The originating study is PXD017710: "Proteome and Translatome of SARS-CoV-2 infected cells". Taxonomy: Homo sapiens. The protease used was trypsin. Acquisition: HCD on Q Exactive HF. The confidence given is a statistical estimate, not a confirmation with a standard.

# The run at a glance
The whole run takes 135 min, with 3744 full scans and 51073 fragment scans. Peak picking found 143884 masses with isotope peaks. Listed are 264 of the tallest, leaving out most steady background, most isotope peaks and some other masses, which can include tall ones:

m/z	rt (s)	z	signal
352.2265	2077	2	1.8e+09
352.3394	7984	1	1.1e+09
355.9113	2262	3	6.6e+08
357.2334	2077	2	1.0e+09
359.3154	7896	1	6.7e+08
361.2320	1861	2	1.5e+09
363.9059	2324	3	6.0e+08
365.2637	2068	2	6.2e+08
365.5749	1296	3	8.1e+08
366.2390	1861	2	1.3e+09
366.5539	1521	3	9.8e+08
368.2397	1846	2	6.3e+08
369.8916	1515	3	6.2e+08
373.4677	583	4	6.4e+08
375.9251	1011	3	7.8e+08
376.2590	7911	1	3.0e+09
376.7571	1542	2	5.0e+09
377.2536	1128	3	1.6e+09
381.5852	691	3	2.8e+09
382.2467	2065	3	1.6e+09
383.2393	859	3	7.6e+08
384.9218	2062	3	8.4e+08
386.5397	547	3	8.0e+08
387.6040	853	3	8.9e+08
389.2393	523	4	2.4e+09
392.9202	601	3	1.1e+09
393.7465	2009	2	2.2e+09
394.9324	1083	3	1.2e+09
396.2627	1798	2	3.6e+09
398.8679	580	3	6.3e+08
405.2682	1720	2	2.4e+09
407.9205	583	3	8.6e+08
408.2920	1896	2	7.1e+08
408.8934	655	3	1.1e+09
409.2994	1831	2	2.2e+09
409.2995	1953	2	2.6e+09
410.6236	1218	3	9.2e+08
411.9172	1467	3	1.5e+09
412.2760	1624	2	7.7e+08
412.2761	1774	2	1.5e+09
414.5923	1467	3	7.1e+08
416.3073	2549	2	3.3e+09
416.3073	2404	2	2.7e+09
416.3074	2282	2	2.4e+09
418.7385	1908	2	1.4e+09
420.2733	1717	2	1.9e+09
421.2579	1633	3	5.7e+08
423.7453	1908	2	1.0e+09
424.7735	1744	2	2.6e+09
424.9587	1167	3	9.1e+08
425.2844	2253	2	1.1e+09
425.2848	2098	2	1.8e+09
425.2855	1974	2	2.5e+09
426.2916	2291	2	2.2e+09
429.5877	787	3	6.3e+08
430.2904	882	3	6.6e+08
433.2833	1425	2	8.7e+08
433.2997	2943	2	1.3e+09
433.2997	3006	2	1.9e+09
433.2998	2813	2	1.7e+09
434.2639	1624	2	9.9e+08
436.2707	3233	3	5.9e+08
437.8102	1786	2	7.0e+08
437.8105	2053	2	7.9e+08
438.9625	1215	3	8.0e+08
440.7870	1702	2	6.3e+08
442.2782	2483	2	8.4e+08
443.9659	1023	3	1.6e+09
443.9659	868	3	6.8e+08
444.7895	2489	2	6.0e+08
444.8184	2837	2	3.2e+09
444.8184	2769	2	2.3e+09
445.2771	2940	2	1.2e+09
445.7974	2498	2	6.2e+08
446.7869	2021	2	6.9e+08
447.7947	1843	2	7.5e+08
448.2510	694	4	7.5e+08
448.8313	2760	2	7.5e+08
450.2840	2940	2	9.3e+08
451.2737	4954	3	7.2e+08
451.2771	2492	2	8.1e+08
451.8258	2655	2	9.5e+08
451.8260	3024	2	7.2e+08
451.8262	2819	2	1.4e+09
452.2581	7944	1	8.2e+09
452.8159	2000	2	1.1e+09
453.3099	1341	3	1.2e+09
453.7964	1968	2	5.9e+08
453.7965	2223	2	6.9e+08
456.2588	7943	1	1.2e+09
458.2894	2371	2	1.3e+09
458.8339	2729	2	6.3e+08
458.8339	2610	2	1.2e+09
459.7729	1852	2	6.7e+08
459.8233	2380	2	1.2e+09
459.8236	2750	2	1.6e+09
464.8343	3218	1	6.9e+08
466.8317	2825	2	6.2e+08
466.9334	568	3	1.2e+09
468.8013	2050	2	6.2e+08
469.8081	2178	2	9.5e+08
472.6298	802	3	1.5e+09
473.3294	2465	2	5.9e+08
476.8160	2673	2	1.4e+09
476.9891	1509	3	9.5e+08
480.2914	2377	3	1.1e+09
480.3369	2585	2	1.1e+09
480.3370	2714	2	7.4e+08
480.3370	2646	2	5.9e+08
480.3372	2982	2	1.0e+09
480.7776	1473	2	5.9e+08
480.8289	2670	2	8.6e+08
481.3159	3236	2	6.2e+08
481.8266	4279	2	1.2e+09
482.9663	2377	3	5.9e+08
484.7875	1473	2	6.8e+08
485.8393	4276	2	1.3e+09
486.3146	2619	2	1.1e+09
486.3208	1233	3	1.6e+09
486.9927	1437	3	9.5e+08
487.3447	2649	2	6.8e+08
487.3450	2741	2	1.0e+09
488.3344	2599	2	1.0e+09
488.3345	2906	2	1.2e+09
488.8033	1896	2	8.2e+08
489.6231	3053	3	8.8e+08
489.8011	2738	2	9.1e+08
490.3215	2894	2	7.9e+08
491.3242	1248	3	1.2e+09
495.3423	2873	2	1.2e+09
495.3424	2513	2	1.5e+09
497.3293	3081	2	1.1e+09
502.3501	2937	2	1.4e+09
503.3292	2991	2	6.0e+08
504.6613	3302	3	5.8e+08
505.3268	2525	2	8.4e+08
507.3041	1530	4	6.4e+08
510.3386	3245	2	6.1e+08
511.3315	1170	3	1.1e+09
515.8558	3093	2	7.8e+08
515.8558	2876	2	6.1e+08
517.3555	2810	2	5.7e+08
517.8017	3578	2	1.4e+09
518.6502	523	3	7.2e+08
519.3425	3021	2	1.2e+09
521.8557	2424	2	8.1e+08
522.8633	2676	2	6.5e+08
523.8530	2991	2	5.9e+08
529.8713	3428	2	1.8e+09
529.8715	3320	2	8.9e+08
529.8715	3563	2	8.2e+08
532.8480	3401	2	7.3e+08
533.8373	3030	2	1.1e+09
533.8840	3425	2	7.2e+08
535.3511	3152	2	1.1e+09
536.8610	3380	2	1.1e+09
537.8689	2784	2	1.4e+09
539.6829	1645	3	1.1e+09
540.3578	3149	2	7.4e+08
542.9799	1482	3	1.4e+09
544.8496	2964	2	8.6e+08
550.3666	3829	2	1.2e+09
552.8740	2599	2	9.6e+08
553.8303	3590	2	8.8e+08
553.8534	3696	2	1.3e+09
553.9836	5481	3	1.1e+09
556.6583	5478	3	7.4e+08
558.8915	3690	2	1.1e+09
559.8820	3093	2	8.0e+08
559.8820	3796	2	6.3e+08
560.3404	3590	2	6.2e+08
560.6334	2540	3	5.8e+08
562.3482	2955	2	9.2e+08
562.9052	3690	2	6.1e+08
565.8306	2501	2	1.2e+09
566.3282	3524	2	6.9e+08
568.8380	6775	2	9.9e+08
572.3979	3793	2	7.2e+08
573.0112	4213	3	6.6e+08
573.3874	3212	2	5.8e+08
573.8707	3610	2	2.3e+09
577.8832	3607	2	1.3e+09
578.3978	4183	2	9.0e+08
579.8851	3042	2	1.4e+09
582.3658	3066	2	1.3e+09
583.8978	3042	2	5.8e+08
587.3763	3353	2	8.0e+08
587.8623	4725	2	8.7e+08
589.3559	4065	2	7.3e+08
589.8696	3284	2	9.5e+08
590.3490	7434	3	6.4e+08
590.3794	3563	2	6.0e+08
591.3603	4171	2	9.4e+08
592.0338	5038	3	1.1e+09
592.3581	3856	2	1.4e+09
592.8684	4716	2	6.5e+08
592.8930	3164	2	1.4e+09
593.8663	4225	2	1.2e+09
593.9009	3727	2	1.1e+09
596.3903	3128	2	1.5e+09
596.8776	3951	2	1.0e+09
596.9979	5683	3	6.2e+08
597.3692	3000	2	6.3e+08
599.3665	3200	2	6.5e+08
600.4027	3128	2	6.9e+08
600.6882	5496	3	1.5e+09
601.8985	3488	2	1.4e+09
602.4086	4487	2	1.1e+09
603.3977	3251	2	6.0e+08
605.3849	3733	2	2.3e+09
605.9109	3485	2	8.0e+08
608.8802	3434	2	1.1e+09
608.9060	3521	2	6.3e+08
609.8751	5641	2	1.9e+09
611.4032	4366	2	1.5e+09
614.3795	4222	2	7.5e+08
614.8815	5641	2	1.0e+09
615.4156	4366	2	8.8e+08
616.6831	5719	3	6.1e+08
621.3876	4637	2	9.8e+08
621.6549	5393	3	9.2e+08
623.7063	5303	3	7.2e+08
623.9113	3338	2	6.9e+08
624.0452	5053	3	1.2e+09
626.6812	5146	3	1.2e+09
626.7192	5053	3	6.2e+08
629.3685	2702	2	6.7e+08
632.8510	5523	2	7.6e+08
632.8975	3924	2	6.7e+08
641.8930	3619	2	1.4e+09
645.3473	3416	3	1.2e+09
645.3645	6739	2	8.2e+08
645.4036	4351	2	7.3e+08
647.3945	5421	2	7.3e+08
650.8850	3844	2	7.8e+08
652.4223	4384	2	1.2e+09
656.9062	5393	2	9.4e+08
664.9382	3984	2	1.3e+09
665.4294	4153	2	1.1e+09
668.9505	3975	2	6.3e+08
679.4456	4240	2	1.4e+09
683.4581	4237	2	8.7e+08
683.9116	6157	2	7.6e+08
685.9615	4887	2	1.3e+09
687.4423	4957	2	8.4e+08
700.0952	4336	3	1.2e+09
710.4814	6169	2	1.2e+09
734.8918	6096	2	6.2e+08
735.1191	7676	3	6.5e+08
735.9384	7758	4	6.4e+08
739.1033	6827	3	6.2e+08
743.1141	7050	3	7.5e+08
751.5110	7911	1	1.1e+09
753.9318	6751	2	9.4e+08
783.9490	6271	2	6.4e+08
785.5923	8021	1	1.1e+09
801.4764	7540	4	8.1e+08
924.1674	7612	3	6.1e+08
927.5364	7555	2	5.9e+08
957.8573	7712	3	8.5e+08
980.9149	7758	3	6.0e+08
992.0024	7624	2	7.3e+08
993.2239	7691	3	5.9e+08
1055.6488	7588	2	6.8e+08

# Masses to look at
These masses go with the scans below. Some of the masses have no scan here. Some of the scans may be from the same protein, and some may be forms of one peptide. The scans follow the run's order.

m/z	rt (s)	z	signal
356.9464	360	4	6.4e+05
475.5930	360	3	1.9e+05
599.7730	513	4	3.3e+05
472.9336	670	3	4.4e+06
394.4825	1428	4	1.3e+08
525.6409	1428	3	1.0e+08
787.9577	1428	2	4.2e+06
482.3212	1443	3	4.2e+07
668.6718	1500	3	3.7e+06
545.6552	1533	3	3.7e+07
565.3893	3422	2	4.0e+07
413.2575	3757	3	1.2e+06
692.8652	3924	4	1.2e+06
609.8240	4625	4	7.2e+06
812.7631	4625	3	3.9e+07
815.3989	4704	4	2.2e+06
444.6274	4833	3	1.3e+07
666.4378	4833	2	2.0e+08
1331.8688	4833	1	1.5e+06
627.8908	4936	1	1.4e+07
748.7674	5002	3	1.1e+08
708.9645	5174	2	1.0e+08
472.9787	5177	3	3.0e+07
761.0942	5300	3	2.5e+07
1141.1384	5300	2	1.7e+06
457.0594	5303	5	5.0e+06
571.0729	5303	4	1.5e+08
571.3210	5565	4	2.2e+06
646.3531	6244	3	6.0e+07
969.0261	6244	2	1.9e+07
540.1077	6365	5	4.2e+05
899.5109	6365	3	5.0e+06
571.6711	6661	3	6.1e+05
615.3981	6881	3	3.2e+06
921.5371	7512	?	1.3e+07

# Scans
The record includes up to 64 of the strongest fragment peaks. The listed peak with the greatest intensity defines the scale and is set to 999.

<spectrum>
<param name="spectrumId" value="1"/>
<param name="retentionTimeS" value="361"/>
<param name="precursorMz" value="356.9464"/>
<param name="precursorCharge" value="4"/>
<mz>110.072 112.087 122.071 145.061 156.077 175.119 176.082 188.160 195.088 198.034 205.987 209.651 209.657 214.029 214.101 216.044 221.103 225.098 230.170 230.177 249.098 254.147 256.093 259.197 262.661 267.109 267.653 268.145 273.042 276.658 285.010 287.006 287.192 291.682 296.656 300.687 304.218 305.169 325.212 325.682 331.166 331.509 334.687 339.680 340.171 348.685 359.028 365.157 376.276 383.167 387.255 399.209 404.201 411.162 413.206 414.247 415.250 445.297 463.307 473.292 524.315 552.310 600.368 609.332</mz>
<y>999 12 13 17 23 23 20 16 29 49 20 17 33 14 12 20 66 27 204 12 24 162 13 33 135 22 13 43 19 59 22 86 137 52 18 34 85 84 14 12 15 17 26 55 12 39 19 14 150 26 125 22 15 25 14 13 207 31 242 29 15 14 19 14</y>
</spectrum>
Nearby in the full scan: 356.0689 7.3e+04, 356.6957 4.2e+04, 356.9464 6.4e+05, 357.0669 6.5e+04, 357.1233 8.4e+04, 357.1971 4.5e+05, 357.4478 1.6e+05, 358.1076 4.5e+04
Annotation: imm(H) at 110.072 | internal-GS at 145.061 | internal-HG at 195.088 | internal-HS at 225.098 | tag ion at 230.170 | internal-EH-H2O at 249.098 | a1 at 259.197 | internal-EH at 267.109 | b3-H2O++ at 267.653 | b3-NH3++ at 268.145 | b3++ at 276.658 | b1 at 287.192 | y3-H2O++ at 291.682 | b4-NH3++ at 296.656 | y3++ at 300.687 | b4++ at 305.169 | b5-H2O++ at 339.680 | b5-NH3++ at 340.171 | b5++ at 348.685 | y1 at 376.276 | a2 at 387.255 | b6-H2O++ at 404.201 | internal-HGSE at 411.162 | b6++ at 413.206 | b2 at 415.250 | y2-H2O at 445.297 | y2 at 463.307 | a3 at 524.315 | b3 at 552.310 | y3 at 600.368 | b4 at 609.332
Peptide matches:
- (+229.16)-GQHGSEHSK(+229.16) [99%]
Protein: AF4/FMR2 family member 4 (AFF4, Q9UHB7)

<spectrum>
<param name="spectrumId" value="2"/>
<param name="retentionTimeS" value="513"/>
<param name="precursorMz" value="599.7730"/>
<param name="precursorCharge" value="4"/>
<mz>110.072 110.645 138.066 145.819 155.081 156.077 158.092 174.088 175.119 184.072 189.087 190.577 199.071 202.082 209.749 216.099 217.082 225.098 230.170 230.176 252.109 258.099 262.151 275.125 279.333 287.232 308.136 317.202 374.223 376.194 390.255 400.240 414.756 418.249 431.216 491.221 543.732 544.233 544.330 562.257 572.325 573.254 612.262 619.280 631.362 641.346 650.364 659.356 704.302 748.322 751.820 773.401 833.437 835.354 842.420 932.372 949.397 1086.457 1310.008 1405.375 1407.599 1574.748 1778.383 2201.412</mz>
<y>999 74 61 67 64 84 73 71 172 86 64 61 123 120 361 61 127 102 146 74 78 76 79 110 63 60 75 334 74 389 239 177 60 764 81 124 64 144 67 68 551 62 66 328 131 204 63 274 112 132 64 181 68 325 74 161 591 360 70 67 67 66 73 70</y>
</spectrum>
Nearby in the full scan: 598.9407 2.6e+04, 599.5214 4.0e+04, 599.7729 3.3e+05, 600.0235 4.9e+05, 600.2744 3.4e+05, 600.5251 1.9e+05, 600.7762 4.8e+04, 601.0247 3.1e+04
Annotation: imm(H) at 110.072 | internal-PG at 155.081 | y1-NH3 at 158.092 | internal-SN-CO at 174.088 | y1 at 175.119 | internal-SN-H2O at 184.072 | internal-SE-CO at 189.087 | internal-SE-H2O at 199.071 | internal-SN at 202.082 | internal-SE at 217.082 | internal-SH at 225.098 | tag ion at 230.170 | internal-HN at 252.109 | y2 at 262.151 | internal-HH at 275.125 | b1 at 317.202 | y3 at 376.194 | a2 at 390.255 | b2-H2O at 400.240 | b2 at 418.249 | y4 at 491.221 | y10++ at 543.732 | a4 at 544.330 | y5 at 562.257 | b4 at 572.325 | internal-PSHHN at 573.254 | y11++ at 612.262 | y6 at 619.280 | a5 at 631.362 | b5-H2O at 641.346 | b5 at 659.356 | y13++ at 704.302 | y7 at 748.322 | b6 at 773.401 | y8 at 835.354 | b7-H2O at 842.420 | y9-NH3 at 932.372 | y9 at 949.397 | y10 at 1086.457 | y13 at 1407.599
Peptide matches:
- (+229.16)-STPGSNSEPSHHNSEGADNSR [99%]
Protein: AF4/FMR2 family member 4 (AFF4, Q9UHB7)

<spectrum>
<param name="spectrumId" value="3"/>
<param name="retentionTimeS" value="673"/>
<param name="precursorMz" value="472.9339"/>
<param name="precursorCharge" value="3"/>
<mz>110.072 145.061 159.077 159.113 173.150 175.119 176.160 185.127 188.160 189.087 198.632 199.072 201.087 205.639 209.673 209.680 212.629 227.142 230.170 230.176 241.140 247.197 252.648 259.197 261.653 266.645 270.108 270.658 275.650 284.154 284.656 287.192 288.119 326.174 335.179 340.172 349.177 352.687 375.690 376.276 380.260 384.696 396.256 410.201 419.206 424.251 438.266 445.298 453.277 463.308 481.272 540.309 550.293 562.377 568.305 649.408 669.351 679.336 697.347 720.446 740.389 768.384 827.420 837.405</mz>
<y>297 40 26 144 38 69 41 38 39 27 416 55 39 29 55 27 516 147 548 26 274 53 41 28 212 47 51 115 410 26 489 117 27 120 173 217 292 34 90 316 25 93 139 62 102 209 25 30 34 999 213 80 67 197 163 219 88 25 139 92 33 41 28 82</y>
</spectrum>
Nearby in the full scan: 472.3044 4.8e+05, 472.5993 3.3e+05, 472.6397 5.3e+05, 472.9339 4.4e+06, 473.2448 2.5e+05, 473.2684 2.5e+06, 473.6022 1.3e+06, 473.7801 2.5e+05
Annotation: imm(H) at 110.072 | internal-GS at 145.061 | internal-AS at 159.077 | internal-EA at 201.087 | b2++ at 212.629 | tag ion at 230.170 | b3++ at 241.140 | a1 at 259.197 | internal-SEA-H2O at 270.108 | b4-H2O++ at 275.650 | b4++ at 284.656 | b1 at 287.192 | internal-SEA at 288.119 | b5-H2O++ at 340.172 | b5++ at 349.177 | b6-H2O++ at 375.690 | y1 at 376.276 | b6++ at 384.696 | a2 at 396.256 | b7-H2O++ at 419.206 | b2 at 424.251 | y2-H2O at 445.298 | a3 at 453.277 | y2 at 463.308 | b3 at 481.272 | a4 at 540.309 | b4-H2O at 550.293 | y3 at 562.377 | b4 at 568.305 | y4 at 649.408 | a5 at 669.351 | b5-H2O at 679.336 | b5 at 697.347 | y5 at 720.446 | a6 at 740.389 | b6 at 768.384 | b7-H2O at 837.405
Peptide matches:
- (+229.16)-GHGSEASVSK(+229.16) [99%]
Protein: Leucine zipper protein 1 (LUZP1, Q86V48)

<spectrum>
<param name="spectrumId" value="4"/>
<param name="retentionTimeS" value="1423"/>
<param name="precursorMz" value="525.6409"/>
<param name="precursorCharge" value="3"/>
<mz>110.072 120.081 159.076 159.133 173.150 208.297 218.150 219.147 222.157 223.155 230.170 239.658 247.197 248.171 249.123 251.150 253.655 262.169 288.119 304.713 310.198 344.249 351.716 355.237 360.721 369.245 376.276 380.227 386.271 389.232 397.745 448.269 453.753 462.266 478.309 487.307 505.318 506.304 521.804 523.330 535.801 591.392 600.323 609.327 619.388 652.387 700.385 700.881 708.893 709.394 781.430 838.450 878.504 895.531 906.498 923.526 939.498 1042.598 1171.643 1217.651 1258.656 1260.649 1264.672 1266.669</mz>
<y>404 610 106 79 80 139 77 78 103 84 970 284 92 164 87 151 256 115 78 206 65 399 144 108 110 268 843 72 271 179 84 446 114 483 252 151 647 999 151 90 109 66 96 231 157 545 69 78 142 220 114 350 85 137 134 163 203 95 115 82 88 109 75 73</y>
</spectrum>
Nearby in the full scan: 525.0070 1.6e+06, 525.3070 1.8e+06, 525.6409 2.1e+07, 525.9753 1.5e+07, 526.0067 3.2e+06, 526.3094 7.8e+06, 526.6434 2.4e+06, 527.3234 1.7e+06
Annotation: imm(H) at 110.072 | imm(F) at 120.081 | internal-TG at 159.076 | internal-HL-CO at 223.155 | tag ion at 230.170 | internal-HL at 251.150 | b2-NH3++ at 253.655 | b2++ at 262.169 | internal-TGE at 288.119 | b3-NH3++ at 310.198 | b4-NH3++ at 360.721 | y1 at 376.276 | b1 at 386.271 | b5-NH3++ at 389.232 | b5++ at 397.745 | b6-NH3++ at 453.753 | b6++ at 462.266 | y2-H2O at 487.307 | y2 at 505.318 | b2-NH3 at 506.304 | b2 at 523.330 | b7++ at 535.801 | b8++ at 600.323 | b3-NH3 at 619.388 | y3 at 652.387 | y4 at 781.430 | y5 at 838.450 | a6 at 895.531 | b6-NH3 at 906.498 | b6 at 923.526 | y6 at 939.498
Peptide matches:
- (+229.16)-RHLTGEFEK(+229.16) [99%]
Protein: GTP-binding nuclear protein Ran (RAN, P62826)

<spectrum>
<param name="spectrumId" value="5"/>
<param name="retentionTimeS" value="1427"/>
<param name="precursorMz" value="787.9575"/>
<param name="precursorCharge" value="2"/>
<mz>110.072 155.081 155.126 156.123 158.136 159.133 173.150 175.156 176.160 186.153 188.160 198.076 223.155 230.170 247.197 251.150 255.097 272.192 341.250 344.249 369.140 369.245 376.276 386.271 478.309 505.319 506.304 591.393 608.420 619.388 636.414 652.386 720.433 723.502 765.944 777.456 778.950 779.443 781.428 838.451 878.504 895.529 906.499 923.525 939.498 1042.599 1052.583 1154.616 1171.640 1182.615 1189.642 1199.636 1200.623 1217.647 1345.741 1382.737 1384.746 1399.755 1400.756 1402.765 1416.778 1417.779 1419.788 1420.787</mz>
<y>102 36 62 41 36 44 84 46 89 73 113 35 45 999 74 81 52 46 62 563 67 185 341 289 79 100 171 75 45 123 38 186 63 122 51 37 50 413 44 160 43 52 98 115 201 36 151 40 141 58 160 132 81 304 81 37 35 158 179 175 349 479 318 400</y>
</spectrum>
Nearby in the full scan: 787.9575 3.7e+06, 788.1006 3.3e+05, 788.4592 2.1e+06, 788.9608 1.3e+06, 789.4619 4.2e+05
The same neutral mass as scan 4, in a different charge state and at about the same time. Recurring here: scan 4's b1, b6, y1, y2, y3, y4, y5 and y6.
Annotation: imm(H) at 110.072 | tag ion at 230.170 | y1 at 376.276 | b1 at 386.271 | y2 at 505.319 | b2-NH3 at 506.304 | a3 at 608.420 | b3-NH3 at 619.388 | b3 at 636.414 | y3 at 652.386 | b4-NH3 at 720.433 | b5-NH3 at 777.456 | parent-H2O++ at 778.950 | parent-NH3++ at 779.443 | y4 at 781.428 | y5 at 838.451 | a6 at 895.529 | b6-NH3 at 906.499 | b6 at 923.525 | y6 at 939.498 | y7 at 1052.583 | y8-H2O at 1171.640 | b8-NH3 at 1182.615 | y8 at 1189.642 | b8 at 1199.636
Peptide matches:
- (+229.16)-RHLTGEFEK(+229.16) [99%]
Protein: GTP-binding nuclear protein Ran (RAN, P62826)

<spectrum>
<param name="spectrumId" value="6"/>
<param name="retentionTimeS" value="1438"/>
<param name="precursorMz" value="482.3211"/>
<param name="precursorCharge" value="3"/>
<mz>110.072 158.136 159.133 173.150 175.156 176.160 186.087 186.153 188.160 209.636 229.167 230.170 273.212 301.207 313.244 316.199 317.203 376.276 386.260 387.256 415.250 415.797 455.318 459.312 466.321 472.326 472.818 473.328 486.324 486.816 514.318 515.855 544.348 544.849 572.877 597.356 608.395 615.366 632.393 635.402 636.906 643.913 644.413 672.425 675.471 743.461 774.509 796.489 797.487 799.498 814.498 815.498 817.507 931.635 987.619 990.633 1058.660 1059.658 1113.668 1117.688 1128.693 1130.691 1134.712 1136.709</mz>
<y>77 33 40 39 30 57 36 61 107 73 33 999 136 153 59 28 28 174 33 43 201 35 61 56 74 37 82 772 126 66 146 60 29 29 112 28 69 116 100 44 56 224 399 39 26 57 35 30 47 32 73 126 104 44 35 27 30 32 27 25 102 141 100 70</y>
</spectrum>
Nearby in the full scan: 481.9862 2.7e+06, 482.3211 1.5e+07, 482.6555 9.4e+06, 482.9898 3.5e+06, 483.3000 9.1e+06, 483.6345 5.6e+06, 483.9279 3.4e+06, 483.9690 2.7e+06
Annotation: tag ion at 230.170 | a1 at 273.212 | b1 at 301.207 | y1 at 376.276 | a2 at 387.256 | b2 at 415.250 | y3++ at 415.797 | y2-H2O at 455.318 | y4++ at 466.321 | y2 at 473.328 | a3 at 486.324 | b5++ at 486.816 | b3 at 514.318 | y5++ at 515.855 | y6++ at 572.877 | b4-H2O at 597.356 | b4 at 615.366 | internal-NVTK(+229.16) at 672.425 | y4 at 931.635
Peptide matches:
- (+229.16)-ANVTK(+229.16)PK(+229.16) [99%]
Protein: Transferrin receptor protein 1 (TFRC, P02786)

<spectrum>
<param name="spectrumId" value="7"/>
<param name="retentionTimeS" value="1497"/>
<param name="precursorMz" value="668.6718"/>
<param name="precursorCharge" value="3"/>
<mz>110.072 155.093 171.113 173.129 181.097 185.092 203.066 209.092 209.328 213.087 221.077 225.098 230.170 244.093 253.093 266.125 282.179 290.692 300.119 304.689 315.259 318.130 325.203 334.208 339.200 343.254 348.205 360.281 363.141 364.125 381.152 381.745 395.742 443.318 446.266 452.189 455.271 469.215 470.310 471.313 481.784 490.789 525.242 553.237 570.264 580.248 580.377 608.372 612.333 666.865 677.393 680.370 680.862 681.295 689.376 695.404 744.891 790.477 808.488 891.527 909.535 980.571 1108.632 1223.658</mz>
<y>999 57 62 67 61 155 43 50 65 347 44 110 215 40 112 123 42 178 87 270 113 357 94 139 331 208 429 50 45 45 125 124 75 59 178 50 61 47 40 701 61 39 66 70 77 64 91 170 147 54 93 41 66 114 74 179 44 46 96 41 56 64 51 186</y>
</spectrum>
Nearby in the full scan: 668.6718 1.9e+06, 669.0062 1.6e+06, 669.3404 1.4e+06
Annotation: imm(H) at 110.072 | internal-PD-CO at 185.092 | y2-H2O at 203.066 | internal-PD at 213.087 | y2 at 221.077 | internal-HS at 225.098 | tag ion at 230.170 | internal-QD at 244.093 | internal-DH at 253.093 | internal-QH at 266.125 | y3-H2O at 300.119 | b3++ at 304.689 | a1 at 315.259 | y3 at 318.130 | b4-H2O++ at 339.200 | b1 at 343.254 | b4++ at 348.205 | internal-QDH at 381.152 | b5-H2O++ at 395.742 | a2 at 443.318 | b6-H2O++ at 446.266 | internal-AQDH at 452.189 | b6++ at 455.271 | b2 at 471.313 | b7-H2O++ at 481.784 | b7++ at 490.789 | a3 at 580.377 | b3 at 608.372 | b9++ at 612.333 | b4-H2O at 677.393 | b10++ at 680.862 | b4 at 695.404 | b11++ at 744.891 | b5-H2O at 790.477 | b5 at 808.488 | b6-H2O at 891.527 | b6 at 909.535 | b7 at 980.571 | b8 at 1108.632 | b9 at 1223.658
Peptide matches:
- (+229.16)-IQHSITAQDHQPTPDS [99%]
Protein: Nuclear transport factor 2 (NUTF2, P61970)

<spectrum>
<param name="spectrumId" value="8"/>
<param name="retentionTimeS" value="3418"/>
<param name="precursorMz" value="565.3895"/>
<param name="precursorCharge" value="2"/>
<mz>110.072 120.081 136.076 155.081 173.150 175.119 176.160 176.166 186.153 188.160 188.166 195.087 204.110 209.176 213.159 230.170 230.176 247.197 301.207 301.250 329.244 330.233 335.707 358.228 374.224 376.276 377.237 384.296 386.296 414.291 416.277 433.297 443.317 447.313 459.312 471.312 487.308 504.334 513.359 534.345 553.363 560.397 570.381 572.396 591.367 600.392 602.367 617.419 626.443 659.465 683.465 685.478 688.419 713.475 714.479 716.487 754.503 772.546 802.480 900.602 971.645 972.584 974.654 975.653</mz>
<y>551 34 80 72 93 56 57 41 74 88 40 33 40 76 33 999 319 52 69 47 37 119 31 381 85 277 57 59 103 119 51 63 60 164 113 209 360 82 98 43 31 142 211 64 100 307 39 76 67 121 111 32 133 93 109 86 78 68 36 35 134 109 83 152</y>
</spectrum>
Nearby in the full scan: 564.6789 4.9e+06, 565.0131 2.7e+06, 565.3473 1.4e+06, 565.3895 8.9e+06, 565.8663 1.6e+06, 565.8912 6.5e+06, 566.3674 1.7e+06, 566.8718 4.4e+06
Annotation: tag ion at 230.170 | b1 at 301.207 | y4++ at 330.233 | b2 at 358.228 | y1 at 376.276 | y2 at 433.297 | a3 at 443.317 | b3 at 471.312 | y4 at 659.465 | b6 at 754.503 | y5 at 772.546
Peptide matches:
- (+229.16)-AGILIGK(+229.16) [75%]
- (+229.16)-AGLLLGK(+229.16) [5%]
- (+229.16)-AGLIIGK(+229.16) [5%]
Protein: Heat shock 70 kDa protein 14 (HSPA14, Q0VDF9) (or a close relative)

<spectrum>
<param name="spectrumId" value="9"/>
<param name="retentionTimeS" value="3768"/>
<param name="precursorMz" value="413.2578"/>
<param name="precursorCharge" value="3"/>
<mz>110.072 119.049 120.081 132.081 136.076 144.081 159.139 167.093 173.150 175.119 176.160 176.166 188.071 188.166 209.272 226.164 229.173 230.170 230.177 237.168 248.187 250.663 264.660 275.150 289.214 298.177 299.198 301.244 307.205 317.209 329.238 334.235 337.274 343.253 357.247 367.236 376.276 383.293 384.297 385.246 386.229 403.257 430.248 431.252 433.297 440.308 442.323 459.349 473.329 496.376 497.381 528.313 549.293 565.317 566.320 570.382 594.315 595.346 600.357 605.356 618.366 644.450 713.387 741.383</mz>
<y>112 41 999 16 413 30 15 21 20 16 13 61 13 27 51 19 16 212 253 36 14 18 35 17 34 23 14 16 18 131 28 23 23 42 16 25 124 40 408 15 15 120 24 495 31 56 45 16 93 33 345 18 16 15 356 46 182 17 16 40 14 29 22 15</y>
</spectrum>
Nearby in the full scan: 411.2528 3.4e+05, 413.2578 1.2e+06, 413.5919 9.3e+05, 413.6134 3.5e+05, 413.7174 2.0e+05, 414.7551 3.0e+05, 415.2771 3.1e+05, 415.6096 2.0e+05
Annotation: -
Peptide matches: no reliable match

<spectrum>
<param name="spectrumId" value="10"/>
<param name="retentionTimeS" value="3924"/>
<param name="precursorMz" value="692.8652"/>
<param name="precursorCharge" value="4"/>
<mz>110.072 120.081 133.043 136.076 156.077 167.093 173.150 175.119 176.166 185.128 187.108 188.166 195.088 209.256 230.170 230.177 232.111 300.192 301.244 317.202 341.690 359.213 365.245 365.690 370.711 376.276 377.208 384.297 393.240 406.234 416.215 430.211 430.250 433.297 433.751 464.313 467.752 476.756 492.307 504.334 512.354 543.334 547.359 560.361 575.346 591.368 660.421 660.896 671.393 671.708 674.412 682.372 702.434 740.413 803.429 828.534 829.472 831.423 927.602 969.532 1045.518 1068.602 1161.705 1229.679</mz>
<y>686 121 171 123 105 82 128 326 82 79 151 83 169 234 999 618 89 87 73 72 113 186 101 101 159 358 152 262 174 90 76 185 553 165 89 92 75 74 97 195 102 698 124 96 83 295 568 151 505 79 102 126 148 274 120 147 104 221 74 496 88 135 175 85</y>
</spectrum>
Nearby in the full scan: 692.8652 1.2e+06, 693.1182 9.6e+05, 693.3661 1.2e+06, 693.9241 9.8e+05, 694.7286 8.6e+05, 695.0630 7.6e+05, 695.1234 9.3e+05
Annotation: imm(H) at 110.072 | imm(C(cam)) at 133.043 | tag ion at 230.170 | internal-SVL at 300.192 | b1 at 359.213 | y1 at 376.276 | y6-H2O++ at 406.234 | b2 at 430.250 | y2 at 433.297 | y8-NH3++ at 476.756 | y3 at 504.334 | b3 at 543.334 | y4 at 591.368 | b4 at 671.393 | a5 at 803.429 | y6 at 829.472 | b5 at 831.423 | y8 at 969.532 | b7 at 1045.518 | y9 at 1068.602
Peptide matches:
- (+229.16)-EAIQC(+57.02)VDNNQSVLVS(-18.01)AHTSAGK(+229.16) [55%]
- (+229.16)-EAIQC(+57.02)VDNNQSVLVSAHT(-18.01)SAGK(+229.16) [35%]
- another sequence or form [10%]
Protein: Exosome RNA helicase MTR4 (MTREX, P42285)

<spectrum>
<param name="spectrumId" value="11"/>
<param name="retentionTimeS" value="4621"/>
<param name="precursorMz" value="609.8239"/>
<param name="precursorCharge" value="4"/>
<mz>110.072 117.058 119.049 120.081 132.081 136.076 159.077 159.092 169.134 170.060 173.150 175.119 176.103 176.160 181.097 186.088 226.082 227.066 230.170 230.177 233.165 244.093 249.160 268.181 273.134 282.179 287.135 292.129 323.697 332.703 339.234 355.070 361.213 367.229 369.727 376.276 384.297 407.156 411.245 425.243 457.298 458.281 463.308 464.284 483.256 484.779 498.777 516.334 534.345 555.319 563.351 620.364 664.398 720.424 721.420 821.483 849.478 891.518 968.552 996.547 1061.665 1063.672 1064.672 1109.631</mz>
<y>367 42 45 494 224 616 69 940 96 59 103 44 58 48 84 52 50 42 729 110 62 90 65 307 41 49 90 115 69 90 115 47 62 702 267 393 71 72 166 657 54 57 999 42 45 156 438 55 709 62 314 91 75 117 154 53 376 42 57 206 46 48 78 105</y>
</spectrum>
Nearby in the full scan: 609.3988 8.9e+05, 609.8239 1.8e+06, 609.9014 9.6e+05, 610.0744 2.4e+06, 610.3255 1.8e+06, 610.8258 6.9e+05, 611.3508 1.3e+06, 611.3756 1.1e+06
Annotation: imm(H) at 110.072 | imm(F) at 120.081 | imm(Y) at 136.076 | internal-TG at 159.077 | imm(W) at 159.092 | internal-GQ at 186.088 | tag ion at 230.170 | internal-QD at 244.093 | b3++ at 282.179 | internal-TGQ at 287.135 | internal-YQ at 292.129 | b4-H2O++ at 323.697 | b4++ at 332.703 | a1 at 339.234 | b5++ at 361.213 | b1 at 367.229 | y1 at 376.276 | internal-YQD at 407.156 | b6++ at 425.243 | y2 at 463.308 | b2 at 464.284 | internal-PVTGQ at 483.256 | b7++ at 498.777 | y3-H2O at 516.334 | y3 at 534.345 | b8++ at 555.319 | b3 at 563.351 | b4 at 664.398 | y4 at 720.424 | b5 at 721.420 | a6 at 821.483 | b6 at 849.478 | a7 at 968.552 | b7 at 996.547 | b8 at 1109.631
Peptide matches:
- (+229.16)-HPVTGQFLYQDSNWASK(+229.16) [99%]
Protein: Transferrin receptor protein 1 (TFRC, P02786)

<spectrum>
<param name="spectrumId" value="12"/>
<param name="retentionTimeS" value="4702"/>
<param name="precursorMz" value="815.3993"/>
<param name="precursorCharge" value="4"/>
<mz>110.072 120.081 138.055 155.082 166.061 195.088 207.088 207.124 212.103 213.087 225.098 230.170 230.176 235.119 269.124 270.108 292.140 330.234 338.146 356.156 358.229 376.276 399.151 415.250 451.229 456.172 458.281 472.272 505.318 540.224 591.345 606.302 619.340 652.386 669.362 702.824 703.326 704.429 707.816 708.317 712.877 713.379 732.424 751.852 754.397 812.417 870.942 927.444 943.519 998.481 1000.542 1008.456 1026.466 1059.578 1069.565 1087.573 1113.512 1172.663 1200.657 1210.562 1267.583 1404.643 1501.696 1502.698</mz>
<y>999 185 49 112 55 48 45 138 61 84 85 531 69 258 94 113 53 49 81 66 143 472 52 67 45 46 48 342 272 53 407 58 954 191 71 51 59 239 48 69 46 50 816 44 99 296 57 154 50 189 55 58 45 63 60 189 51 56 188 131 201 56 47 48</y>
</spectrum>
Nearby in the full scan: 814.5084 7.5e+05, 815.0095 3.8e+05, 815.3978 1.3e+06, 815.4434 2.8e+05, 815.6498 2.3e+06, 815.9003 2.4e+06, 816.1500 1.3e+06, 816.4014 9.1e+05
Annotation: imm(H) at 110.072 | imm(F) at 120.081 | internal-PG at 155.082 | internal-HG at 195.088 | internal-HS-H2O at 207.088 | internal-PH-CO at 207.124 | internal-PGG at 212.103 | internal-PD at 213.087 | internal-HS at 225.098 | tag ion at 230.170 | internal-PH at 235.119 | internal-PGGG at 269.124 | internal-GPD at 270.108 | internal-PHG at 292.140 | a1 at 330.234 | internal-PGGGS at 356.156 | b1 at 358.229 | y1 at 376.276 | internal-PDAD at 399.151 | b2 at 415.250 | b3 at 472.272 | y2 at 505.318 | a4 at 591.345 | b4 at 619.340 | y3 at 652.386 | b12++ at 669.362 | y10++ at 702.824 | y10++ iso1 at 703.326 | a5 at 704.429 | b13++ at 712.877 | b13++ iso1 at 713.379 | b5 at 732.424 | b14-H2O++ at 754.397 | y4 at 812.417 | y5 at 927.444 | b8 at 943.519 | y6 at 998.481 | b9 at 1000.542 | a10 at 1059.578 | b10-H2O at 1069.565 | b10 at 1087.573 | y7 at 1113.512 | a11 at 1172.663 | b11 at 1200.657 | y8 at 1210.562 | y9 at 1267.583 | y10 at 1404.643 | y11 at 1501.696 | y11 iso1 at 1502.698
Peptide matches:
- (+229.16)-QGGFLPGGGSLHSTMTPHGPDADC(+57.02)FEK(+229.16) [99%]
Protein: Homogentisate 1,2-dioxygenase (HGD, Q93099)

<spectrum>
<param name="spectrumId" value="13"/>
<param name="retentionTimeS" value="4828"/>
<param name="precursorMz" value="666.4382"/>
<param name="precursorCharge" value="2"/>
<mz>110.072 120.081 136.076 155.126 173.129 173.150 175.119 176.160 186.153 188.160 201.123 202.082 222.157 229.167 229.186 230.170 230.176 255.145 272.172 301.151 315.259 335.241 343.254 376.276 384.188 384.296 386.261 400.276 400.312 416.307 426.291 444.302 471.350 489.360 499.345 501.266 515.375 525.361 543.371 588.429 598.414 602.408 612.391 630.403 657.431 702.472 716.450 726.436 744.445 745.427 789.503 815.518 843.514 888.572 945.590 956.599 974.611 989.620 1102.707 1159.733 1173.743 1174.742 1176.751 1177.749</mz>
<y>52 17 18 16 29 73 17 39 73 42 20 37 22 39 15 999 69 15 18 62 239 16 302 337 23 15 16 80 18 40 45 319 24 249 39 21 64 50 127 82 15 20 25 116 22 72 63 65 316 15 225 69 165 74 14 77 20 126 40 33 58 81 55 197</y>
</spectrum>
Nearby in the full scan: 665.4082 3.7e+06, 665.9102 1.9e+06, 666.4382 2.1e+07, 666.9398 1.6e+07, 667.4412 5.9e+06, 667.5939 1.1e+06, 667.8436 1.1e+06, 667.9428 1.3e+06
Annotation: internal-TV-CO at 173.129 | internal-TV at 201.123 | internal-SN at 202.082 | tag ion at 230.170 | internal-VSN at 301.151 | a1 at 315.259 | b1 at 343.254 | y1 at 376.276 | a2 at 416.307 | b2-H2O at 426.291 | b2 at 444.302 | y2-H2O at 471.350 | y2 at 489.360 | a3 at 515.375 | b3-H2O at 525.361 | b3 at 543.371 | y3 at 588.429 | a4 at 602.408 | b4-H2O at 612.391 | b4 at 630.403 | parent-H2O++ at 657.431 | y4 at 702.472 | a5 at 716.450 | b5-H2O at 726.436 | b5 at 744.445 | y5 at 789.503 | a6 at 815.518 | b6 at 843.514 | y6 at 888.572 | b7 at 956.599 | y7 at 989.620
Peptide matches:
- (+229.16)-LTVSNVLK(+229.16) [99%]
Protein: Transferrin receptor protein 1 (TFRC, P02786)

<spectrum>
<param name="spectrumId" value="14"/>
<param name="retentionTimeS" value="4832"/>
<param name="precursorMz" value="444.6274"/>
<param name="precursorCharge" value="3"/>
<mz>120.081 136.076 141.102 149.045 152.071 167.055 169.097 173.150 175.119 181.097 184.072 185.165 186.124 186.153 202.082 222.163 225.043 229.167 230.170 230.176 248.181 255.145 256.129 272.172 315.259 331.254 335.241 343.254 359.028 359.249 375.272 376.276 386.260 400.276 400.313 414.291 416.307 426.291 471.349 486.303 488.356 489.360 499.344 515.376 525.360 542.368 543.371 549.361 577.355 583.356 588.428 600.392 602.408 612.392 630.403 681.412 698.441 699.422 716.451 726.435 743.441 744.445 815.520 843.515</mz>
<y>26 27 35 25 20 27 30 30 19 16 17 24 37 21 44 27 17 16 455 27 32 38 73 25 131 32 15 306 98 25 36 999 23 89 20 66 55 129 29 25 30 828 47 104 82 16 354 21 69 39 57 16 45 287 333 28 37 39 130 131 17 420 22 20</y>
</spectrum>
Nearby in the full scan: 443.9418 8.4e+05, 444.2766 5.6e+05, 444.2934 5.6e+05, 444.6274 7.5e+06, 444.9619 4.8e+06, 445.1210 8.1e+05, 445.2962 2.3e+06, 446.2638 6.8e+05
The same neutral mass as scan 13, in a different charge state and at about the same time. Recurring here: that scan's b1, b3, b4, b5, b6, y1, y2 and y3.
Annotation: internal-SN-H2O at 184.072 | internal-SN at 202.082 | tag ion at 230.170 | a1 at 315.259 | b1 at 343.254 | y1-NH3 at 359.249 | y1 at 376.276 | a2 at 416.307 | b2-H2O at 426.291 | y2-H2O at 471.349 | y7-H2O++ at 486.303 | y2 at 489.360 | a3 at 515.376 | b3-H2O at 525.360 | b3 at 543.371 | y3 at 588.428 | a4 at 602.408 | b4-H2O at 612.392 | b4 at 630.403 | a5 at 716.451 | b5-H2O at 726.435 | b5 at 744.445 | a6 at 815.520 | b6 at 843.515
Peptide matches:
- (+229.16)-LTVSNVLK(+229.16) [99%]
Protein: Transferrin receptor protein 1 (TFRC, P02786)

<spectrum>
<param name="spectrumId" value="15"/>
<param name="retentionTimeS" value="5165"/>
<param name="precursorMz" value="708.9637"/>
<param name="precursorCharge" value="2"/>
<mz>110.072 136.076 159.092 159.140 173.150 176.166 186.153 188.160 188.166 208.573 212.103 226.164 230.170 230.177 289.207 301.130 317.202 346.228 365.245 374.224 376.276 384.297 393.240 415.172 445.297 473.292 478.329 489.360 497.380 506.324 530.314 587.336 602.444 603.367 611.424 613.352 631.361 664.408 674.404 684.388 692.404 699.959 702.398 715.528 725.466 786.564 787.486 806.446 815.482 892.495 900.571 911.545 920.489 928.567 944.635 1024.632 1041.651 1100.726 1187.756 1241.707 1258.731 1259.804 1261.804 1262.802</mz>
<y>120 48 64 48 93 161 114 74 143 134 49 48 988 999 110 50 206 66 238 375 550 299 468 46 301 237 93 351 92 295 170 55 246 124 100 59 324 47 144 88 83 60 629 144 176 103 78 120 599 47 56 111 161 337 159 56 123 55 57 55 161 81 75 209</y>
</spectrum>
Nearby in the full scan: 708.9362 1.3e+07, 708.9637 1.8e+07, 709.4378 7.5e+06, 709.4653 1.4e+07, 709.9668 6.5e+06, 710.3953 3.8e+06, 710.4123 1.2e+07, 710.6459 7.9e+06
Annotation: tag ion at 230.170 | a1 at 289.207 | b1 at 317.202 | a2 at 346.228 | b2 at 374.224 | y1 at 376.276 | a3 at 445.297 | b3 at 473.292 | y2 at 489.360 | b4 at 530.314 | y3 at 602.444 | a5 at 603.367 | b5-H2O at 613.352 | b5 at 631.361 | a6 at 674.404 | b6-H2O at 684.388 | parent-H2O++ at 699.959 | b6 at 702.398 | y4 at 715.528 | y5 at 786.564 | a7 at 787.486 | b7 at 815.482 | a8 at 900.571 | b8 at 928.567 | y7 at 944.635 | b9 at 1041.651 | y9 at 1100.726
Peptide matches:
- (+229.16)-SGVGTALLLK(+229.16) [99%]
Protein: Transferrin receptor protein 1 (TFRC, P02786)

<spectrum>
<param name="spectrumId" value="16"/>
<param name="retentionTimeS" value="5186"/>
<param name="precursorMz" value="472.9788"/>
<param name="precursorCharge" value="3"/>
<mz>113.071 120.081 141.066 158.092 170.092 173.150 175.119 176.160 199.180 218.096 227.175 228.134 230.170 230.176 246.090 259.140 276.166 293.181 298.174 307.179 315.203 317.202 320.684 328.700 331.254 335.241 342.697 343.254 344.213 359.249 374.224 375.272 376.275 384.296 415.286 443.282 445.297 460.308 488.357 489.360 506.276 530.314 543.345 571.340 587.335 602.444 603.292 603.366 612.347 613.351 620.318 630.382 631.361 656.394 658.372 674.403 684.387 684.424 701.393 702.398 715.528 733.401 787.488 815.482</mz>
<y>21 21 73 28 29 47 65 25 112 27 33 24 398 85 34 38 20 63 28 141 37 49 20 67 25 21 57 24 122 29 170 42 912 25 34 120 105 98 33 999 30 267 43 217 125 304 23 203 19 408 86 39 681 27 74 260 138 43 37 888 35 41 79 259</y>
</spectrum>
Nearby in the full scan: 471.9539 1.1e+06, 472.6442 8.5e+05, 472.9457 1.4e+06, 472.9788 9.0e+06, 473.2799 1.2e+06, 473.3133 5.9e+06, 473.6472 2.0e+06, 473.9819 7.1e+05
Same neutral mass as scan 15, at another charge and at about the same time. Shared peaks include scan 15's b4, b5, b6, b7, y1, y2, y3 and y4.
Annotation: internal-LL-CO at 199.180 | internal-LL at 227.175 | tag ion at 230.170 | b1 at 317.202 | y1-NH3 at 359.249 | b2 at 374.224 | y1 at 376.275 | a3 at 445.297 | y2 at 489.360 | b4 at 530.314 | y3 at 602.444 | a5 at 603.366 | b5-H2O at 613.351 | b5 at 631.361 | a6 at 674.403 | b6-H2O at 684.387 | b6 at 702.398 | y4 at 715.528 | a7 at 787.488 | b7 at 815.482
Peptide matches:
- (+229.16)-SGVGTALLLK(+229.16) [99%]
Protein: Transferrin receptor protein 1 (TFRC, P02786)

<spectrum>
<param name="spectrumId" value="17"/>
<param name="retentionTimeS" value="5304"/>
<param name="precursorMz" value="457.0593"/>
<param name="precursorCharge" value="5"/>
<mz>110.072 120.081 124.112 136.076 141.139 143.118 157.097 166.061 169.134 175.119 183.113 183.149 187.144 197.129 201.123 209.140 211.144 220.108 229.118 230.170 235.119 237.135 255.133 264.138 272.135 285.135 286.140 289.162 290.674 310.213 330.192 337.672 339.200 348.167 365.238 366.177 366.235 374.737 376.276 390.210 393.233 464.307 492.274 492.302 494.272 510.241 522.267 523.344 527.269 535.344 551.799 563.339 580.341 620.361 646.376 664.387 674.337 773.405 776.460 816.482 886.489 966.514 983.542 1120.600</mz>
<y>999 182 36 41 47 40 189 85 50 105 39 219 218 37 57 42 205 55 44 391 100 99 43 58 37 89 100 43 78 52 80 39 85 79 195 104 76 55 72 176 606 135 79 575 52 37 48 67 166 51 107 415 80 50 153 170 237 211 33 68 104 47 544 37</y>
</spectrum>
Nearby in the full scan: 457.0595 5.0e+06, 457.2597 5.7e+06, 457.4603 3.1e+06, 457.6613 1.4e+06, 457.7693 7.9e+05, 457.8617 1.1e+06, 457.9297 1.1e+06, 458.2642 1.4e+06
Annotation: imm(H) at 110.072 | imm(F) at 120.081 | imm(Y) at 136.076 | internal-GV at 157.097 | y1 at 175.119 | internal-PL-CO at 183.149 | internal-VE-CO at 201.123 | internal-VH-CO at 209.140 | internal-PL at 211.144 | internal-VE at 229.118 | tag ion at 230.170 | internal-HP at 235.119 | internal-VH at 237.135 | y4-H2O++ at 255.133 | y4++ at 264.138 | y2-NH3 at 272.135 | internal-FH at 285.135 | internal-GVE at 286.140 | y2 at 289.162 | internal-PLV at 310.213 | y5++ at 337.672 | internal-EVH-H2O at 348.167 | a1 at 365.238 | internal-EVH at 366.177 | y3 at 390.210 | b1 at 393.233 | a2 at 464.307 | y8++ at 492.274 | b2 at 492.302 | y4-NH3 at 510.241 | y4 at 527.269 | a3 at 535.344 | y9-H2O++ at 551.799 | b3 at 563.339 | b4-H2O at 646.376 | b4 at 664.387 | y5 at 674.337 | y6 at 773.405 | b6-H2O at 816.482 | y7 at 886.489 | y8-NH3 at 966.514 | y8 at 983.542 | y9 at 1120.600
Peptide matches:
- (+229.16)-YVATLGVEVHPLVFHTNR [99%]
Protein: GTP-binding nuclear protein Ran (RAN, P62826)

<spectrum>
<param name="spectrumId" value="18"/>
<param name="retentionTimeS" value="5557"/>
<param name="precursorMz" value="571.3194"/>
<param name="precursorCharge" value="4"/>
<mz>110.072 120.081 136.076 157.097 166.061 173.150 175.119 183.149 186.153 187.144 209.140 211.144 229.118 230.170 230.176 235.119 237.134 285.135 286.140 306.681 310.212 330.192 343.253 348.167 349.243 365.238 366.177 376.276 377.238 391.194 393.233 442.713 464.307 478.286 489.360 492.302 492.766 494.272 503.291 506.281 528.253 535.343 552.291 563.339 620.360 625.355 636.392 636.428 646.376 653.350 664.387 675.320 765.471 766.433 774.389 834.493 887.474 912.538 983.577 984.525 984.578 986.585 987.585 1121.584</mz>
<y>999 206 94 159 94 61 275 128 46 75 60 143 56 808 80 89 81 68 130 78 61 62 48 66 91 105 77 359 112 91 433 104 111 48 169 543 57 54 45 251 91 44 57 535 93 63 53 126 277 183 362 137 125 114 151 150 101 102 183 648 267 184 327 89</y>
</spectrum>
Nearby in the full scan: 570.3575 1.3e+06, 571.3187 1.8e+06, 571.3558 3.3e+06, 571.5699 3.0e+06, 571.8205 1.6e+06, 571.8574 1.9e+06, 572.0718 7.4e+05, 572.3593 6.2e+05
Compared with scan 17, this peptide measures about 0.99 Da heavier. Recurring here: that scan's b1, b2, b3, b4 and y1. Shifted by that mass: that scan's y3 to 391.194, y4 to 528.253, y5 to 675.320, y6 to 774.389, y7 to 887.474.
Annotation: imm(H) at 110.072 | imm(F) at 120.081 | imm(Y) at 136.076 | internal-GV at 157.097 | y1 at 175.119 | internal-PL-CO at 183.149 | internal-VH-CO at 209.140 | internal-PL at 211.144 | internal-VE at 229.118 | tag ion at 230.170 | internal-HP at 235.119 | internal-VH at 237.134 | internal-FH at 285.135 | internal-GVE at 286.140 | internal-PLV at 310.212 | internal-EVH-H2O at 348.167 | a1 at 365.238 | internal-EVH at 366.177 | y3 at 391.194 | b1 at 393.233 | a2 at 464.307 | b2 at 492.302 | y8++ at 492.766 | y4 at 528.253 | a3 at 535.343 | y9-H2O++ at 552.291 | b3 at 563.339 | a4 at 636.392 | b4-H2O at 646.376 | b4 at 664.387 | y5 at 675.320 | y6 at 774.389 | b6 at 834.493 | y7 at 887.474 | y8 at 984.525 | y9 at 1121.584
Peptide matches:
- (+229.16)-YVATLGVEVHPLVFHTN(+0.98)R [95%]
Protein: GTP-binding nuclear protein Ran (RAN, P62826)

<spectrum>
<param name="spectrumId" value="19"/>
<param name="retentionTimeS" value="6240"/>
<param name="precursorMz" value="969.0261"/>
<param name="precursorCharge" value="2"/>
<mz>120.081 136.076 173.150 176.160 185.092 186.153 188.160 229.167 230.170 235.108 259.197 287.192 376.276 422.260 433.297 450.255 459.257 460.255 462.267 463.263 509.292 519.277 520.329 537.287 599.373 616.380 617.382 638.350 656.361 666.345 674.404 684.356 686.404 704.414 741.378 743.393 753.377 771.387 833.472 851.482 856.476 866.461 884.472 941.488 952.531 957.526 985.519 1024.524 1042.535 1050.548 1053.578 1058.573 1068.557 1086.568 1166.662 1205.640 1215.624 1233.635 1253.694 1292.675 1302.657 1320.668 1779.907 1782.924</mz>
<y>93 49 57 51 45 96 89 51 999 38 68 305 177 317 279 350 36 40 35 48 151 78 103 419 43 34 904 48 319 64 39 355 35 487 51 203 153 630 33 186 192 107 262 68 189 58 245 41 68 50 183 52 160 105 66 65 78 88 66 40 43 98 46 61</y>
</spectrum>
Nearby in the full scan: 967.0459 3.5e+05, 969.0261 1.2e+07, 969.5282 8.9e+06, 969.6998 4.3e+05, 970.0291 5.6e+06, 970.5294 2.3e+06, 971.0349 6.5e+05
Annotation: imm(F) at 120.081 | imm(Y) at 136.076 | internal-SP at 185.092 | tag ion at 230.170 | internal-SF at 235.108 | a1 at 259.197 | b1 at 287.192 | y1 at 376.276 | a2 at 422.260 | y2 at 433.297 | b2 at 450.255 | a3 at 509.292 | b3-H2O at 519.277 | y3 at 520.329 | b3 at 537.287 | y4-H2O at 599.373 | y4 at 617.382 | a4 at 656.361 | b4-H2O at 666.345 | b4 at 684.356 | y5-H2O at 686.404 | y5 at 704.414 | a5 at 743.393 | b5-H2O at 753.377 | b5 at 771.387 | y6-H2O at 833.472 | y6 at 851.482 | a6 at 856.476 | b6-H2O at 866.461 | b6 at 884.472 | y7 at 952.531 | a7 at 957.526 | b7 at 985.519 | y8 at 1053.578 | a8 at 1058.573 | b8-H2O at 1068.557 | b8 at 1086.568 | y9 at 1166.662 | a9 at 1205.640 | b9-H2O at 1215.624 | b9 at 1233.635 | y10 at 1253.694 | a10 at 1292.675 | b10-H2O at 1302.657 | b10 at 1320.668
Peptide matches:
- (+229.16)-GYSFSLTTFSPSGK(+229.16) [99%]
Protein: Proteasome subunit alpha type-2 (PSMA2, P25787)

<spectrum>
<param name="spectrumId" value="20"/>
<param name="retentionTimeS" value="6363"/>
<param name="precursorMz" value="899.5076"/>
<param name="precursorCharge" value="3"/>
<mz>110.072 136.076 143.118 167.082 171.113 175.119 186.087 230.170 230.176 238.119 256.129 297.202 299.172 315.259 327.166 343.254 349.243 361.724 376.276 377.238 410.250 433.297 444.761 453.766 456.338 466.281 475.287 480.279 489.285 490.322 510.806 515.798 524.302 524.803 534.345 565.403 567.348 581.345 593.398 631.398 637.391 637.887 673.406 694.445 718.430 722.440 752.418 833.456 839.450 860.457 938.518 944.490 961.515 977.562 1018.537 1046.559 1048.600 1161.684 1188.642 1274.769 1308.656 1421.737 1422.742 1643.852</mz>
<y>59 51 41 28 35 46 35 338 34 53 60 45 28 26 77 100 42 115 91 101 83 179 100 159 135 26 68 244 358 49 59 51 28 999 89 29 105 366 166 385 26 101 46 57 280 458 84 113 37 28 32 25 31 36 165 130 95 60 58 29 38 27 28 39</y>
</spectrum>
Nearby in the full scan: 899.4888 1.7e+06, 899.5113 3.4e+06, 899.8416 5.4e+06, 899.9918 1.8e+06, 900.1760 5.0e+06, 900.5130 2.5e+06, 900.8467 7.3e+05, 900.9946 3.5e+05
Annotation: imm(H) at 110.072 | imm(Y) at 136.076 | internal-GI-CO at 143.118 | internal-GI at 171.113 | internal-GQ at 186.087 | tag ion at 230.170 | internal-PSA-H2O at 238.119 | internal-PSA at 256.129 | b3++ at 297.202 | internal-IGQ at 299.172 | a1 at 315.259 | internal-PSAA at 327.166 | b1 at 343.254 | b4++ at 361.724 | y1 at 376.276 | b5++ at 410.250 | y2 at 433.297 | b6-H2O++ at 444.761 | b6++ at 453.766 | b2 at 456.338 | b7-H2O++ at 480.279 | b7++ at 489.285 | b8-H2O++ at 515.798 | b8++ at 524.803 | y3 at 534.345 | a3 at 565.403 | b9++ at 581.345 | b3 at 593.398 | y4 at 631.398 | b10++ at 637.887 | b11++ at 673.406 | a4 at 694.445 | y5 at 718.430 | b4 at 722.440 | y6 at 833.456 | y7-NH3 at 944.490 | y7 at 961.515 | b7 at 977.562 | y8 at 1018.537 | b8 at 1048.600 | b9 at 1161.684 | y10 at 1188.642 | b10 at 1274.769 | y12 at 1422.742
Peptide matches:
- (+229.16)-LIHEPSAALLAYGIGQDSPTGK(+229.16) [99%]
Protein: Heat shock 70 kDa protein 14 (HSPA14, Q0VDF9)

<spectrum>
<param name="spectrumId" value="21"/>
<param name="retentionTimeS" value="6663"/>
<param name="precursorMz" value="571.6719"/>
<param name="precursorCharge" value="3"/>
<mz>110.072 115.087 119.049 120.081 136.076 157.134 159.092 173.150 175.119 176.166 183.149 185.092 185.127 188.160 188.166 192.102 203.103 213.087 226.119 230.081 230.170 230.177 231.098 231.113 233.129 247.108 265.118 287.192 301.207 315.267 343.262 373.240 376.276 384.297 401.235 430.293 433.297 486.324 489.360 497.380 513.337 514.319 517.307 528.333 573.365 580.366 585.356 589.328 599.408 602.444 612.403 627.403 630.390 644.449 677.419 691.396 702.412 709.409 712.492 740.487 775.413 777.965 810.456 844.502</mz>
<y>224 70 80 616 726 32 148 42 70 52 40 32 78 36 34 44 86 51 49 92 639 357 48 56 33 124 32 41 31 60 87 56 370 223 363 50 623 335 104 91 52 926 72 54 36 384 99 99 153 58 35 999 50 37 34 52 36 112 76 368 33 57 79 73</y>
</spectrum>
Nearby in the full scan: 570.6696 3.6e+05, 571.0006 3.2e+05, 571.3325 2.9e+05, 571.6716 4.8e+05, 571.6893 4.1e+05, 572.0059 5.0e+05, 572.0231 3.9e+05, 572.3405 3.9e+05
Annotation: imm(F) at 120.081 | imm(Y) at 136.076 | internal-TE-CO at 203.103 | internal-TE-H2O at 213.087 | tag ion at 230.170 | internal-TE at 231.098 | internal-YT-H2O at 247.108 | internal-YT at 265.118 | b1 at 287.192 | a2 at 373.240 | y1 at 376.276 | b2 at 401.235 | y2 at 433.297 | a3 at 486.324 | b3 at 514.319 | y3 at 580.366 | a4 at 599.408 | b4 at 627.403 | y4-H2O at 691.396 | y4 at 709.409 | a5 at 712.492 | b5 at 740.487 | y5 at 810.456
Peptide matches:
- (+229.16)-GNLLIYTEFGK(+229.16) [99%]
Protein: Homogentisate 1,2-dioxygenase (HGD, Q93099)

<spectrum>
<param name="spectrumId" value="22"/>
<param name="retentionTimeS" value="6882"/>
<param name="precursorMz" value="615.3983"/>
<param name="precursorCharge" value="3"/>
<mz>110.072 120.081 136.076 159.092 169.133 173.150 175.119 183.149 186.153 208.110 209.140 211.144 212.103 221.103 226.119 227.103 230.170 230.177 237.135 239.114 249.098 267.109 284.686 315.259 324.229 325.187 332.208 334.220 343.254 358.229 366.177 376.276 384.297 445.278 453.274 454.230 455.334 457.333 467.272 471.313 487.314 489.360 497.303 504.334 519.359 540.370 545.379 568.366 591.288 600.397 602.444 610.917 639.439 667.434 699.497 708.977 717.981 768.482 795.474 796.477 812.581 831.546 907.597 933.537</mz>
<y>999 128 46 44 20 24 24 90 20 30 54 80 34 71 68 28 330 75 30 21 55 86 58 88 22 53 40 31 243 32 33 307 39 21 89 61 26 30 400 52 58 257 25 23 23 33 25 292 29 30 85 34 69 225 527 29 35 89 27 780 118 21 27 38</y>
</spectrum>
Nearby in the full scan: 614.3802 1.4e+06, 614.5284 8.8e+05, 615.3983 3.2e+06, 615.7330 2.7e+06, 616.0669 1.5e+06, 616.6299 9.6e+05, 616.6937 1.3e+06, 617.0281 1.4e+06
Annotation: imm(H) at 110.072 | internal-LP-CO at 183.149 | internal-HV-CO at 209.140 | internal-LP at 211.144 | internal-PQ at 226.119 | tag ion at 230.170 | internal-HV at 237.135 | internal-EH-CO at 239.114 | internal-EH-H2O at 249.098 | internal-EH at 267.109 | a1 at 315.259 | internal-LPL at 324.229 | internal-PQV at 325.187 | b1 at 343.254 | internal-VEH at 366.177 | y1 at 376.276 | internal-PQVE at 454.230 | b6++ at 467.272 | y2 at 489.360 | a3 at 540.370 | b3 at 568.366 | internal-PQVEH at 591.288 | y3 at 602.444 | a4 at 639.439 | b4 at 667.434 | y4 at 699.497 | a5 at 768.482 | b5 at 796.477 | y5 at 812.581 | b6 at 933.537
Peptide matches:
- (+229.16)-LPQVEHVLPLLK(+229.16) [99%]
Protein: Exosome RNA helicase MTR4 (MTREX, P42285)

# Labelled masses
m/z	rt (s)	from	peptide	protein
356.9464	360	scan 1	(+229.16)-GQHGSEHSK(+229.16)	AFF4
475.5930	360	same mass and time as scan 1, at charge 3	(+229.16)-GQHGSEHSK(+229.16)	AFF4
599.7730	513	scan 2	(+229.16)-STPGSNSEPSHHNSEGADNSR	AFF4
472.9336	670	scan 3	(+229.16)-GHGSEASVSK(+229.16)	LUZP1
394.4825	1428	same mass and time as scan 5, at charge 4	(+229.16)-RHLTGEFEK(+229.16)	RAN
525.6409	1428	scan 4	(+229.16)-RHLTGEFEK(+229.16)	RAN
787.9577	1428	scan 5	(+229.16)-RHLTGEFEK(+229.16)	RAN
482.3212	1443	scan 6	(+229.16)-ANVTK(+229.16)PK(+229.16)	TFRC
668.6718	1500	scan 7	(+229.16)-IQHSITAQDHQPTPDS	NUTF2
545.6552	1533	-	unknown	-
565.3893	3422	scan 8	(+229.16)-AGILIGK(+229.16) (I or L uncertain)	HSPA14 (or a close relative)
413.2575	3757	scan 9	unknown	-
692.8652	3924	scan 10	(+229.16)-EAIQC(+57.02)VDNNQSVLVS(-18.01)AHTSAGK(+229.16) (site uncertain)	MTREX
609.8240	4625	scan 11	(+229.16)-HPVTGQFLYQDSNWASK(+229.16)	TFRC
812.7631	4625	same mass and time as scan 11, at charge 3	(+229.16)-HPVTGQFLYQDSNWASK(+229.16)	TFRC
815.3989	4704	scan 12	(+229.16)-QGGFLPGGGSLHSTMTPHGPDADC(+57.02)FEK(+229.16)	HGD
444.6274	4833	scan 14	(+229.16)-LTVSNVLK(+229.16)	TFRC
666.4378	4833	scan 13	(+229.16)-LTVSNVLK(+229.16)	TFRC
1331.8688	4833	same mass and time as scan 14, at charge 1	(+229.16)-LTVSNVLK(+229.16)	TFRC
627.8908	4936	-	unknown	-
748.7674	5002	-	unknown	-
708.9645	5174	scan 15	(+229.16)-SGVGTALLLK(+229.16)	TFRC
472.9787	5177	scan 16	(+229.16)-SGVGTALLLK(+229.16)	TFRC
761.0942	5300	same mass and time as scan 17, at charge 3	(+229.16)-YVATLGVEVHPLVFHTNR	RAN
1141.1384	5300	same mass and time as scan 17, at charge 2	(+229.16)-YVATLGVEVHPLVFHTNR	RAN
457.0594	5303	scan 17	(+229.16)-YVATLGVEVHPLVFHTNR	RAN
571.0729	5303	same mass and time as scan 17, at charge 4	(+229.16)-YVATLGVEVHPLVFHTNR	RAN
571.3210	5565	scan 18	(+229.16)-YVATLGVEVHPLVFHTN(+0.98)R	RAN
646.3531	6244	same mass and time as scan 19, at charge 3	(+229.16)-GYSFSLTTFSPSGK(+229.16)	PSMA2
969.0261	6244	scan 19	(+229.16)-GYSFSLTTFSPSGK(+229.16)	PSMA2
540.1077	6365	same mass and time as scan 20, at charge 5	(+229.16)-LIHEPSAALLAYGIGQDSPTGK(+229.16)	HSPA14
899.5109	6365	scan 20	(+229.16)-LIHEPSAALLAYGIGQDSPTGK(+229.16)	HSPA14
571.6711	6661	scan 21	(+229.16)-GNLLIYTEFGK(+229.16)	HGD
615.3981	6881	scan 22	(+229.16)-LPQVEHVLPLLK(+229.16)	MTREX
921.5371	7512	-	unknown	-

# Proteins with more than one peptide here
- Scans 1 and 2: 2 peptides of AF4/FMR2 family member 4 (AFF4, Q9UHB7). These scans cover residues 167-175 and 405-425 of its 1163 residues.
- Scans 4, 5, 17 and 18: 2 peptides of GTP-binding nuclear protein Ran (RAN, P62826). These scans cover residues 29-37 and 39-56 of its 216 residues.
- Scans 6, 11, 13, 14, 15 and 16: 4 peptides of Transferrin receptor protein 1 (TFRC, P02786). These scans cover residues 54-60, 375-382, 419-428 and 515-531 of its 760 residues.
- Scans 8 and 20: 2 peptides of Heat shock 70 kDa protein 14 (HSPA14, Q0VDF9). These scans cover residues 169-190 and 375-381 of its 509 residues. 1 of the peptides could also come from a close relative.
- Scans 10 and 22: 2 peptides of Exosome RNA helicase MTR4 (MTREX, P42285). These scans cover residues 146-167 and 438-449 of its 1042 residues.
- Scans 12 and 21: 2 peptides of Homogentisate 1,2-dioxygenase (HGD, Q93099). These scans cover residues 161-171 and 354-380 of its 445 residues.